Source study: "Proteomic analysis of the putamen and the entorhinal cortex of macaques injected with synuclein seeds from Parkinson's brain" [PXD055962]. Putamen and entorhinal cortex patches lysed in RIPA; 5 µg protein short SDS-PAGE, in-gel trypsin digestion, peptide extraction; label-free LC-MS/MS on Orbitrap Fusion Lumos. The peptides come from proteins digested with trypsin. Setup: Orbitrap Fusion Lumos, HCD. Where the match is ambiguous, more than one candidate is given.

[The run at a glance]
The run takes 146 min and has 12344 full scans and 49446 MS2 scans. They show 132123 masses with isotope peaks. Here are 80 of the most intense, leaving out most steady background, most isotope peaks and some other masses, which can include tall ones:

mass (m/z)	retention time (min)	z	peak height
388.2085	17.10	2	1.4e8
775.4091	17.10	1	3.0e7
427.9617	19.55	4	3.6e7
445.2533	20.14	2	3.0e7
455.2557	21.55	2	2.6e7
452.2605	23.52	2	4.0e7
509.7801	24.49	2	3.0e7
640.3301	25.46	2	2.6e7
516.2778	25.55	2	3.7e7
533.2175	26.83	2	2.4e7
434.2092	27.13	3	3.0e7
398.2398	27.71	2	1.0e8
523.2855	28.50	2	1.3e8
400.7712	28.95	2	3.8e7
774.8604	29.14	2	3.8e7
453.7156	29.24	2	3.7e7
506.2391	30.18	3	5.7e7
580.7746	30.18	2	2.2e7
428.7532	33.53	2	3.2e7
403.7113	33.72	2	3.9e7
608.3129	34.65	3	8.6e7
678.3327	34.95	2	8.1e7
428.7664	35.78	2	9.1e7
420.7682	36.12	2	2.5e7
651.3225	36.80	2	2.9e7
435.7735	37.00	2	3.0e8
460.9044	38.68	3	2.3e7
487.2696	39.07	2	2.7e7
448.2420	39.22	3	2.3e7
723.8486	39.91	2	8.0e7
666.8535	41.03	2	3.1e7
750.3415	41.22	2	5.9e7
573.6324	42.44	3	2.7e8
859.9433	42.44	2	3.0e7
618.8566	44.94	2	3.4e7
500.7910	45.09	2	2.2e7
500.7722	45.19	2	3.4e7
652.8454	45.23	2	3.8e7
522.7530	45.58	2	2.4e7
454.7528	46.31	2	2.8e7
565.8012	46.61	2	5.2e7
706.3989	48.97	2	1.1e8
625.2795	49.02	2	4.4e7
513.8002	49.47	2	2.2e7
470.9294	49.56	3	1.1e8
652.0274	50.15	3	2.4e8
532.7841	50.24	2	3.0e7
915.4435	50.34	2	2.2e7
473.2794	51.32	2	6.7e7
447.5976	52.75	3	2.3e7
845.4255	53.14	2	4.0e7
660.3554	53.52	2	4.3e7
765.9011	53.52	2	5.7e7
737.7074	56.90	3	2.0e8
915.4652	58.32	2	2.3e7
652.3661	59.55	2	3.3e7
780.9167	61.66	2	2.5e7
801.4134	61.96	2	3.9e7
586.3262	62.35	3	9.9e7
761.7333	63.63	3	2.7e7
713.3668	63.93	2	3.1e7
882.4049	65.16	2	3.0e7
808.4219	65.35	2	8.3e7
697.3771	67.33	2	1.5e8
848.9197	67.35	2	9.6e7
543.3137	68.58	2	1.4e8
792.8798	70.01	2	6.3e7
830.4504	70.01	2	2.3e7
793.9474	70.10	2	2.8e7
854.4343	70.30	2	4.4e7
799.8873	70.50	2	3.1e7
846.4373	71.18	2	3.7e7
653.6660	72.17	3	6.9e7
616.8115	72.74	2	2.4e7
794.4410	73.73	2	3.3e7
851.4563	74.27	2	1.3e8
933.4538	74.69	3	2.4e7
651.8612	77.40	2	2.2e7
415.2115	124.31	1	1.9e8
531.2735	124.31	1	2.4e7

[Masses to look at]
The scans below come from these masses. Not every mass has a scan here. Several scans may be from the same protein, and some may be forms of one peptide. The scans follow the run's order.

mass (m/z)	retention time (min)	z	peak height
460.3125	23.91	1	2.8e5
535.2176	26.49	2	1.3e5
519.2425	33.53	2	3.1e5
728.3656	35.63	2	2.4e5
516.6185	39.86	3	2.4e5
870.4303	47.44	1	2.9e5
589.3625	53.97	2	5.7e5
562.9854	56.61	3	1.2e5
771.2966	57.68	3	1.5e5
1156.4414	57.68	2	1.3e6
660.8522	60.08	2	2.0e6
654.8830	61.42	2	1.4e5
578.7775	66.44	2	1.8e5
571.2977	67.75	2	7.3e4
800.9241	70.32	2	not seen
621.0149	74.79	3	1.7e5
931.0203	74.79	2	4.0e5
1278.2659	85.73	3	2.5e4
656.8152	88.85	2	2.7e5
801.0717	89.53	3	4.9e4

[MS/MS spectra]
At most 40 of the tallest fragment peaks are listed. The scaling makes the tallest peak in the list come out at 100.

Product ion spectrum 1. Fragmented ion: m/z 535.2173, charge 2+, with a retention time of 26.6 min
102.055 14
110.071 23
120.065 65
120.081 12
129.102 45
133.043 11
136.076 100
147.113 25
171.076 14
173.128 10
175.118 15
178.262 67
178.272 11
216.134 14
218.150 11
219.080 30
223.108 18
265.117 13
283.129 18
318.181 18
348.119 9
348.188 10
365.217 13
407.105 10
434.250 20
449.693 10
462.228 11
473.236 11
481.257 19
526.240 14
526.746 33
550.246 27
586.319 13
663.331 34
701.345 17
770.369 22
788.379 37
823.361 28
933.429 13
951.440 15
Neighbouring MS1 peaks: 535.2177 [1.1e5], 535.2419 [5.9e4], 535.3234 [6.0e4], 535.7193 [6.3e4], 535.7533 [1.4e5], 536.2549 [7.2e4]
Peak identities: [(147.11, "y_1 +K"), (348.19, "y_3 +SN"), (550.25, "y_5 +SD"), (663.33, "y_6 +L"), (823.36, "y_7 +C[Carbamidomethyl]"), (407.11, "b_3 +DMC[Carbamidomethyl]"), (129.10, "y_1-H2O"), (223.11, "y_4-H2O²⁺"), (219.08, "a_2"), (133.04, "imm(C(cam))")]
Assignment: DMC[Carbamidomethyl]LSDSNK
How sure: 99%
Lower-ranked matches: none

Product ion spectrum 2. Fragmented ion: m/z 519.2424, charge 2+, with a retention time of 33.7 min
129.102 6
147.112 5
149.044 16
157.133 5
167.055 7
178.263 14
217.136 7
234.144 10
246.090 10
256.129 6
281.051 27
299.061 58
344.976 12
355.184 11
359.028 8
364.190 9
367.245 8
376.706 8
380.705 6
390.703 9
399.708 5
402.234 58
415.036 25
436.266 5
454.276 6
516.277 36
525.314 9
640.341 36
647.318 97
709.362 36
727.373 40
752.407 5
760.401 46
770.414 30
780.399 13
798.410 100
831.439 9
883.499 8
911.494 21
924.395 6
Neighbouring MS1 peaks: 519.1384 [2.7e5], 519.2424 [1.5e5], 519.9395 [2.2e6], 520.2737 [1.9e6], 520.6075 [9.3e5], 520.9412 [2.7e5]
Peak identities: nothing assigned
Assignment: no reliable match
Seems to contain ions of: RPISADSAIMNPASK (3+), giving y_1 147.11, y_2 234.14, b_3 367.25, y_4 402.23, b_4 454.28, y_5 516.28, b_5 525.31, b_6 640.34, y_6 647.32, b_7 727.37, y_7 760.40, b_8 798.41, y_8 831.44, b_9 911.49

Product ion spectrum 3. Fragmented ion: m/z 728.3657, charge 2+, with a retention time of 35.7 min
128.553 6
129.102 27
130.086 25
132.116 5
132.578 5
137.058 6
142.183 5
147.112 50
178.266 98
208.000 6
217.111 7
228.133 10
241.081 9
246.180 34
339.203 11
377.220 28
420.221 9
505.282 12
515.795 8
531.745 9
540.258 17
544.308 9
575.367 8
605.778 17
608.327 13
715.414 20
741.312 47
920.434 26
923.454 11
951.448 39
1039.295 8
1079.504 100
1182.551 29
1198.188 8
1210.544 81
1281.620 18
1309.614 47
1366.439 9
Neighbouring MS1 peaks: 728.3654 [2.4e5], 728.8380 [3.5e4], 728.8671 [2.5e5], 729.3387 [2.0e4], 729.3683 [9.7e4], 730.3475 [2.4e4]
Peak identities: [(147.11, "y_1 +K"), (246.18, "y_2 +V"), (377.22, "y_3 +M"), (505.28, "y_4 +Q"), (715.41, "y_6 +PI"), (608.33, "y_10²⁺"), (241.08, "b_2 +[Gln->pyro-Glu]-QE"), (741.31, "b_6"), (951.45, "b_8 +PI"), (1079.50, "b_9 +Q"), (540.26, "b_9²⁺"), (1210.54, "b_10 +M"), (605.78, "b_10²⁺"), (1309.61, "b_11 +V"), (129.10, "y_1-H2O"), (130.09, "y_1-NH3"), (531.75, "b_9-NH3²⁺"), (923.45, "a_8"), (1182.55, "a_10"), (1281.62, "a_11"), (339.20, "int(PIQ)")]
Assignment: [Gln->pyro-Glu]-QEESQRPIQMVK
How sure: 99%
Lower-ranked matches: none

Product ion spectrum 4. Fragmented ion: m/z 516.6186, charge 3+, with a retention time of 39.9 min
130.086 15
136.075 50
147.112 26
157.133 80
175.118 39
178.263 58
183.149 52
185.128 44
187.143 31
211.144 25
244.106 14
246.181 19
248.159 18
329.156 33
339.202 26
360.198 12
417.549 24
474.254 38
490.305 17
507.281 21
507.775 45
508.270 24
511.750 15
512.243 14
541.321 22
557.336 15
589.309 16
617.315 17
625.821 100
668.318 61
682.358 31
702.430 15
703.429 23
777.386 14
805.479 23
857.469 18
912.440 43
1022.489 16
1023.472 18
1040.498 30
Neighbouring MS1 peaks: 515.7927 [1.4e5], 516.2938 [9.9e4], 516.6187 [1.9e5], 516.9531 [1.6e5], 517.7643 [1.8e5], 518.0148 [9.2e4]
Peak identities: [(147.11, "y_1 +K"), (248.16, "y_2 +T"), (474.25, "y_4 +PE"), (912.44, "y_8"), (1040.50, "y_9 +Q"), (625.82, "y_11²⁺ +PL"), (417.55, "y_11³⁺"), (185.13, "b_2 +AL"), (130.09, "y_1-NH3"), (1022.49, "y_9-H2O"), (1023.47, "y_9-NH3"), (511.75, "y_9-H2O²⁺"), (512.24, "y_9-NH3²⁺"), (157.13, "a_2"), (183.15, "int(IP-CO)"), (211.14, "int(IP)"), (339.20, "int(PLQ)")]
Assignment: ALIPLQTEAHPETK
How sure: 99%
Lower-ranked matches: none

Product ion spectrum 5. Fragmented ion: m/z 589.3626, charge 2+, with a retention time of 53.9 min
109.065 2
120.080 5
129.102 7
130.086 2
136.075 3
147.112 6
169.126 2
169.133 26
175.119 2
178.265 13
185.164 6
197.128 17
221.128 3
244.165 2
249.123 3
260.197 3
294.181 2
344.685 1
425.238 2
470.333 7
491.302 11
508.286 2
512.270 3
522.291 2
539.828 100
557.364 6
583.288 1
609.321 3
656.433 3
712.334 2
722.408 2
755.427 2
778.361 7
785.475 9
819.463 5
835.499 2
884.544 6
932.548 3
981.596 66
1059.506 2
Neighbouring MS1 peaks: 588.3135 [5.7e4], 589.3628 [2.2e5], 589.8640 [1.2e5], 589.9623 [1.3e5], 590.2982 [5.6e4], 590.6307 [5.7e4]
Peak identities: [(147.11, "y_1 +K"), (260.20, "y_2 +I"), (470.33, "y_4 +PL"), (557.36, "y_5 +S"), (656.43, "y_6 +V"), (785.48, "y_7 +E"), (884.54, "y_8 +V"), (981.60, "y_9 +P"), (491.30, "y_9²⁺"), (539.83, "y_10²⁺ +P"), (197.13, "b_2 +VP"), (294.18, "b_3 +P"), (522.29, "b_5 +VE"), (129.10, "y_1-H2O"), (130.09, "y_1-NH3"), (169.13, "a_2"), (425.24, "int(PVEV)"), (512.27, "int(PVEVS)"), (609.32, "int(PPVEVS)")]
Assignment: VPPVEVSPLIK
How sure: 99%
Lower-ranked matches: none

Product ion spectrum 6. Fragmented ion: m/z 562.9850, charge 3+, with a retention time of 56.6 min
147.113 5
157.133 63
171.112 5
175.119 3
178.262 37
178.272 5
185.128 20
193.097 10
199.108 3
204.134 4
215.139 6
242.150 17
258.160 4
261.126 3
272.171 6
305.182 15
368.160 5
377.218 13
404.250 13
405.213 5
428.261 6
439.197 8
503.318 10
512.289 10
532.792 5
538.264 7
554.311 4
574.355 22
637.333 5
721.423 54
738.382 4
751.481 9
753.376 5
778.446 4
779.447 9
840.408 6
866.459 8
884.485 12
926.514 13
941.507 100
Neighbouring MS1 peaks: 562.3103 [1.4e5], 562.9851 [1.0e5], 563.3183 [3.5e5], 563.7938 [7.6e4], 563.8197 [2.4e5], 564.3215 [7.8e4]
Peak identities: [(175.12, "y_1 +R"), (428.26, "y_4 +PVG"), (751.48, "y_7 +PLL"), (779.45, "y_14²⁺"), (215.14, "a_2")]
Assignment: ELTTEFSKPLLPVGR
How sure: 90%
Lower-ranked matches: none
Probable co-eluting peptide: ALGYFAVVTGK (2+), giving y_1 147.11, b_2 185.13, y_2 204.13, b_3 242.15, y_3 305.18, y_4 404.25, b_4 405.21, y_5 503.32, y_6 574.36, y_7 721.42, y_8 884.49, y_9 941.51

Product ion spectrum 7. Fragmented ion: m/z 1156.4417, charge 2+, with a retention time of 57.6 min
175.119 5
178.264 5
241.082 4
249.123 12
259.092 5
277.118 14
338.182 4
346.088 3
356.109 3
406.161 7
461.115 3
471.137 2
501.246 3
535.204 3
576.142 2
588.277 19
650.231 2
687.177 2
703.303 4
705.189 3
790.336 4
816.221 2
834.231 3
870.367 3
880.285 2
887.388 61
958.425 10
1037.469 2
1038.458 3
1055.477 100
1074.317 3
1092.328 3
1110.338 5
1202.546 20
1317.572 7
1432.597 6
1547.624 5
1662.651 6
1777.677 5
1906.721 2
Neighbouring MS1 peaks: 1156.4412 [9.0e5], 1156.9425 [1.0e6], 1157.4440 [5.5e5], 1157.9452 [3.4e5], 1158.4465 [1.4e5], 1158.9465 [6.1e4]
Peak identities: [(175.12, "y_1 +R"), (338.18, "y_2 +Y"), (501.25, "y_3 +Y"), (588.28, "y_4 +S"), (703.30, "y_5 +D"), (790.34, "y_6 +S"), (887.39, "y_7 +P"), (958.43, "y_8 +A"), (1055.48, "y_9 +P"), (1202.55, "y_10 +F"), (1317.57, "y_11 +D"), (1432.60, "y_12 +D"), (1547.62, "y_13 +D"), (1662.65, "y_14 +D"), (1777.68, "y_15 +D"), (1906.72, "y_16 +E"), (277.12, "b_2 +FE"), (406.16, "b_3 +E"), (535.20, "b_4 +E"), (650.23, "b_5 +D"), (880.29, "b_7 +DD"), (1110.34, "b_9 +DD"), (870.37, "y_7-NH3"), (1037.47, "y_9-H2O"), (1038.46, "y_9-NH3"), (1092.33, "b_9-H2O"), (249.12, "a_2"), (241.08, "int(EE-H2O)"), (259.09, "int(EE)"), (346.09, "int(DDD)"), (461.12, "int(DDDD)")]
Assignment: FEEEDDDDDFPAPSDSYYR
How sure: 99%
Lower-ranked matches: none

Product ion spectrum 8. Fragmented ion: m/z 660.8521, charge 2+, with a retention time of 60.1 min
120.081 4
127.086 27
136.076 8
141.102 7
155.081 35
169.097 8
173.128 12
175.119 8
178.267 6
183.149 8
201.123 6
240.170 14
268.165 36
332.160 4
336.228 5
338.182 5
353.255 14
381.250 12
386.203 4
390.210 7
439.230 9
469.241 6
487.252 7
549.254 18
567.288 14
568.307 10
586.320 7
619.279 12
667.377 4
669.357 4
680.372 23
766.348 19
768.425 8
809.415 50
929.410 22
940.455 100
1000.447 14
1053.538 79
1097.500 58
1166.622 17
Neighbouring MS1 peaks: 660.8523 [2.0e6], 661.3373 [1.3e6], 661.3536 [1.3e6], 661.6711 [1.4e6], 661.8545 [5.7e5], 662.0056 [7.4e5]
Peak identities: [(175.12, "y_1 +R"), (338.18, "y_2 +Y"), (439.23, "y_3 +T"), (567.29, "y_4 +Q"), (680.37, "y_5 +L"), (809.42, "y_6 +E"), (940.46, "y_7 +M"), (1053.54, "y_8 +L"), (1166.62, "y_9 +I"), (155.08, "b_2 +GP"), (268.17, "b_3 +I"), (381.25, "b_4 +L"), (127.09, "a_2"), (240.17, "a_3"), (353.26, "a_4"), (136.08, "imm(Y)")]
Assignment: GPILMELQTYR
How sure: 99%
Lower-ranked matches: none
Probable co-eluting peptide: TVTNAVVTVPAYFNDSQR (3+), giving b_2 201.12, y_3 390.21, b_5 487.25, b_6 586.32, y_5 619.28, y_6 766.35, y_7 929.41, y_8 1000.45, y_9 1097.50

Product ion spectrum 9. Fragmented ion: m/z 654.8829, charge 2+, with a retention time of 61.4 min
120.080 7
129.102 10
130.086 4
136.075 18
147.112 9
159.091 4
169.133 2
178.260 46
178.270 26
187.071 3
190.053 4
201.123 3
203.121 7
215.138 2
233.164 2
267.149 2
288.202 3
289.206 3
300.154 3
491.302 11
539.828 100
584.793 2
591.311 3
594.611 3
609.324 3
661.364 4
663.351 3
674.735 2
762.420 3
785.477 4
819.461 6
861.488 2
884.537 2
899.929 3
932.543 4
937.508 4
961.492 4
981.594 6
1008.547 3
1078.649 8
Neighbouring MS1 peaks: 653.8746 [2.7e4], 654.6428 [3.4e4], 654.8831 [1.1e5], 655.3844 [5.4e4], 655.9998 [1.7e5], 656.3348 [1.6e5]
Compared with scan 5, the neutral mass is about 131.04 Da heavier. Shared peaks include that scan's y_1, y_7, y_8, y_9, y_9²⁺ and y_10²⁺.
Peak identities: [(147.11, "y_1 +K"), (785.48, "y_7"), (884.54, "y_8 +V"), (981.59, "y_9 +P"), (491.30, "y_9²⁺"), (1078.65, "y_10 +P"), (539.83, "y_10²⁺"), (129.10, "y_1-H2O"), (130.09, "y_1-NH3"), (203.12, "a_2"), (609.32, "int(PPVEVS)")]
Assignment: MVPPVEVSPLIK
How sure: 90%
Lower-ranked matches: none

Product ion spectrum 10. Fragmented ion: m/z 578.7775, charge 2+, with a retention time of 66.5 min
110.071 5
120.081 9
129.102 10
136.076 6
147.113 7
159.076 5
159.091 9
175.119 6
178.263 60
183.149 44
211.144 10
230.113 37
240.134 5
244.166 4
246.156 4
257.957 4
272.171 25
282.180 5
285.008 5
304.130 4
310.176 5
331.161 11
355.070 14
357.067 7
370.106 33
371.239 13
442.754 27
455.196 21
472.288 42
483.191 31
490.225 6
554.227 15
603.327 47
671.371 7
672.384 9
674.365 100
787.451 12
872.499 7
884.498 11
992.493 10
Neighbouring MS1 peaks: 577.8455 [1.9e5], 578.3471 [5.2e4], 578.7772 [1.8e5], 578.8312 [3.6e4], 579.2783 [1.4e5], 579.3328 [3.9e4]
Peak identities: [(175.12, "y_1 +R"), (272.17, "y_2 +P"), (371.24, "y_3 +V"), (472.29, "y_4 +T"), (603.33, "y_5 +M"), (674.37, "y_6 +A"), (787.45, "y_7 +I"), (884.50, "y_8 +P"), (442.75, "y_8²⁺"), (370.11, "b_3 +C[Pyro-carbamidomethyl]EP"), (483.19, "b_4 +I"), (554.23, "b_5 +A"), (455.20, "a_4"), (183.15, "int(PI-CO)"), (211.14, "int(PI)"), (282.18, "int(PIA)"), (304.13, "int(AMT)")]
Assignment: C[Pyro-carbamidomethyl]EPIAMTVPR
How sure: 75%
Lower-ranked matches: another sequence or form [25%]

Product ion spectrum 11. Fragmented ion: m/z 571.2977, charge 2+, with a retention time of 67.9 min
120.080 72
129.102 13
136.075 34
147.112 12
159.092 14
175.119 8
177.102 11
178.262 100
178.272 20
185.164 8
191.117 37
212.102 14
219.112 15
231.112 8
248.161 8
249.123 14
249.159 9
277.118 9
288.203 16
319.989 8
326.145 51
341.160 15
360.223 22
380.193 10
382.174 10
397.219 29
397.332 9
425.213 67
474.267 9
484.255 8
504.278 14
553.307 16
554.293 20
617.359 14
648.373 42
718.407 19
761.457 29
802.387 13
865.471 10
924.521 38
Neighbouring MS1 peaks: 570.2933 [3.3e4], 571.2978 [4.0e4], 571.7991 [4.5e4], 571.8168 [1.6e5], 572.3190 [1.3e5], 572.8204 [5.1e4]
Peak identities: [(175.12, "y_1 +R"), (288.20, "y_2 +L"), (504.28, "y_4 +TD"), (617.36, "y_5 +L"), (718.41, "y_6 +T"), (865.47, "y_7 +F"), (277.12, "b_2 +EF"), (249.12, "a_2"), (120.08, "imm(F)")]
Assignment: EFFTLTDLR
How sure: 99%
Lower-ranked matches: none
Probable co-eluting peptide: AFYLGSMLIK (2+), giving y_1 147.11, b_2 219.11, b_3 382.17, y_6 648.37, y_7 761.46, y_8 924.52

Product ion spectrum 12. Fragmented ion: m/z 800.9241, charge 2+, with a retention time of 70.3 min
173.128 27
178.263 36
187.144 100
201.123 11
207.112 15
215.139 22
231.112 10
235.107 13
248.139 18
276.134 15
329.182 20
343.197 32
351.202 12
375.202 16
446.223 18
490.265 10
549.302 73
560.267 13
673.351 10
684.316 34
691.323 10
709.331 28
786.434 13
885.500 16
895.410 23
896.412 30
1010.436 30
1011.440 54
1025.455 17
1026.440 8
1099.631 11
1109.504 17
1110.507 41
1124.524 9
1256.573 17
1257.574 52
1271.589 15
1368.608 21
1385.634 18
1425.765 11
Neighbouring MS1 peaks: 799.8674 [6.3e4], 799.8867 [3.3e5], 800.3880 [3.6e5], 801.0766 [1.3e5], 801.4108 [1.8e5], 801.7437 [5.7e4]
Peak identities: [(446.22, "y_4"), (560.27, "y_5 +N"), (673.35, "y_6 +L"), (786.43, "y_7 +L"), (885.50, "y_8 +V"), (1099.63, "y_10 +TL")]
Assignment: GDSLETLVLLNPSDK
How sure: 90%
Lower-ranked matches: none
Probable co-eluting peptide: TIQFVDWC[Carbamidomethyl]PTGFK (2+), giving b_2 215.14, b_3 343.20, y_3 351.20, b_4 490.27, y_5 549.30, y_6 709.33, y_7 895.41, y_8 1010.44, y_9 1109.50, y_10 1256.57

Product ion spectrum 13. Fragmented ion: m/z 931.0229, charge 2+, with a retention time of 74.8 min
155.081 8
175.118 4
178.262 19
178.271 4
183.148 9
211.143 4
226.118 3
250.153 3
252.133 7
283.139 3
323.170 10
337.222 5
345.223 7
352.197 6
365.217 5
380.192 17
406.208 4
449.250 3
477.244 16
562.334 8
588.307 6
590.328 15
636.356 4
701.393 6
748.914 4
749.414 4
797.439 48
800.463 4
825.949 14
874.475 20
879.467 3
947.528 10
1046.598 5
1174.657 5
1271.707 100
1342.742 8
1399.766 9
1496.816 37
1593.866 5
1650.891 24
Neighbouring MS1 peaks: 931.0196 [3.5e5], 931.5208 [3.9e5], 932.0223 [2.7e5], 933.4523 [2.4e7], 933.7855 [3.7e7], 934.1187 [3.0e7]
Peak identities: [(175.12, "y_1 +R"), (345.22, "y_3 +GL"), (588.31, "y_6 +GGE"), (701.39, "y_7 +L"), (800.46, "y_8 +V"), (947.53, "y_9 +F"), (1046.60, "y_10 +V"), (1174.66, "y_12 +GA"), (1271.71, "y_13 +P"), (636.36, "y_13²⁺"), (1342.74, "y_14 +A"), (1399.77, "y_15 +G"), (1496.82, "y_16 +P"), (748.91, "y_16²⁺"), (1593.87, "y_17 +P"), (797.44, "y_17²⁺"), (1650.89, "y_18 +G"), (825.95, "y_18²⁺"), (874.48, "y_19²⁺ +P"), (211.14, "b_2 +LP"), (365.22, "b_4 +GP"), (590.33, "b_7 +PGA"), (250.15, "b_3-H2O"), (183.15, "a_2"), (337.22, "a_4"), (562.33, "a_7"), (155.08, "int(PG)"), (226.12, "int(PGA)"), (252.13, "int(PGP)"), (283.14, "int(GAPG)"), (323.17, "int(PPGA)"), (380.19, "int(PGAPG)"), (406.21, "int(PGPPG)"), (477.24, "int(PGPPGA)"), (749.41, "y_16²⁺ 13C")]
Assignment: LPGPPGAPGAVFVLGGEGLR
How sure: 99%
Lower-ranked matches: none

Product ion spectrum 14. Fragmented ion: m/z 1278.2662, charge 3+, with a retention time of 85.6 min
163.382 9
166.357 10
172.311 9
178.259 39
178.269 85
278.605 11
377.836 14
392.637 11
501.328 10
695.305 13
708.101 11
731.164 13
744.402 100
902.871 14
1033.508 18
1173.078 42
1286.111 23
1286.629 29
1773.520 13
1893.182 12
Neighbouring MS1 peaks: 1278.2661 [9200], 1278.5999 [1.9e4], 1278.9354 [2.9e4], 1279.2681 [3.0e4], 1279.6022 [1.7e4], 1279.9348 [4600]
Peak identities: [(744.40, "y_6"), (1033.51, "y_9 +SSD"), (1173.08, "y_20²⁺"), (1286.11, "y_22²⁺ +PE")]
Assignment: EIEDAAQFATADPEPPLEELGYHIYSSDPPFEVR
How sure: 60%
Lower-ranked matches: another sequence or form [40%]

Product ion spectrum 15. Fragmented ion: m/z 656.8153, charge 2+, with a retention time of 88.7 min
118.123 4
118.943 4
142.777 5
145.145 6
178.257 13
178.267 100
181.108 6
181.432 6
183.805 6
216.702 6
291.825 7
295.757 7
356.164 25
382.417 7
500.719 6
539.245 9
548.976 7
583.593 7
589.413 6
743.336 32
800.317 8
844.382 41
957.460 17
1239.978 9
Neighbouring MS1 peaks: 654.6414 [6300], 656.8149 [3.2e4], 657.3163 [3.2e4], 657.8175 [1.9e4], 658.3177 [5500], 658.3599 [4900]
Peak identities: [(743.34, "y_7")]
Assignment: LEGNRGSSSSYR
How sure: 60%
Lower-ranked matches: another sequence or form [40%]

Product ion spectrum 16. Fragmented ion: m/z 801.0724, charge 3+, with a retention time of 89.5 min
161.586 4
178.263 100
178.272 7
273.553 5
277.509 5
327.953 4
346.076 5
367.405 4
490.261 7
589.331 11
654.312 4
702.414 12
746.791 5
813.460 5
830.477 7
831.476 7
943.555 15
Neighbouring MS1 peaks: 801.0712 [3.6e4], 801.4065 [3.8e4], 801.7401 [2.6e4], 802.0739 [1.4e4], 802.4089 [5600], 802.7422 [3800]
Peak identities: [(490.26, "y_4"), (589.33, "y_5 +V"), (702.41, "y_6 +L"), (830.48, "y_7 +Q"), (943.56, "y_8 +L"), (654.31, "b_6-H2O"), (831.48, "y_7 13C")]
Assignment: ELDLSNNC[Carbamidomethyl]LGDAGVLQLVESVR
How sure: 60%
Lower-ranked matches: another sequence or form [40%]

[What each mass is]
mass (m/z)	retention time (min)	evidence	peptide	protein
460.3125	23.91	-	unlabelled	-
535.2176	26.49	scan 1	DMC[Carbamidomethyl]LSDSNK	SV2A
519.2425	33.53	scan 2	unlabelled	-
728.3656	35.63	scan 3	[Gln->pyro-Glu]-QEESQRPIQMVK	EHD3
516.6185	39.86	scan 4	ALIPLQTEAHPETK	LRRC7
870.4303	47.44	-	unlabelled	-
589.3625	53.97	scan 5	VPPVEVSPLIK	ATP5ME
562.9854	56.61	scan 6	ELTTEFSKPLLPVGR	EIF4G3
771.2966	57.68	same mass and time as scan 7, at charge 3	FEEEDDDDDFPAPSDSYYR	SV2A
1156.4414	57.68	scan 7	FEEEDDDDDFPAPSDSYYR	SV2A
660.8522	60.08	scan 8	GPILMELQTYR	PDHA1
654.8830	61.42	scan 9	MVPPVEVSPLIK	ATP5ME
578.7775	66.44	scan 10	C[Pyro-carbamidomethyl]EPIAMTVPR (uncertain)	CORO1A, if the peptide is right
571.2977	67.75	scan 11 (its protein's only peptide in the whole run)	EFFTLTDLR	NTNG2 (rests on one peptide)
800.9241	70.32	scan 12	GDSLETLVLLNPSDK	MAP1S
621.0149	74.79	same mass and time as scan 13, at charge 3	LPGPPGAPGAVFVLGGEGLR	PDXP
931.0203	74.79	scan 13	LPGPPGAPGAVFVLGGEGLR	PDXP
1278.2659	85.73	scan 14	EIEDAAQFATADPEPPLEELGYHIYSSDPPFEVR (uncertain)	PDHA1, if the peptide is right
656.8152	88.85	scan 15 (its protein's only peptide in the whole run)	LEGNRGSSSSYR (uncertain)	YLPM1, if the peptide is right (rests on one peptide)
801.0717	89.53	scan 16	ELDLSNNC[Carbamidomethyl]LGDAGVLQLVESVR (uncertain)	RNH1, if the peptide is right

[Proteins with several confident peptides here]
- Scans 1 and 7: 2 peptides of Synaptic vesicle glycoprotein 2A (SV2A, A0A096NYL0, Papio anubis). These scans cover residues 49-67 and 196-204 of its 742 residues.
- Scans 5 and 9: 2 peptides of ATP synthase F(0) complex subunit e, mitochondrial (ATP5ME, A0A096NA85, Papio anubis). These scans cover residues 1-12 of its 69 residues.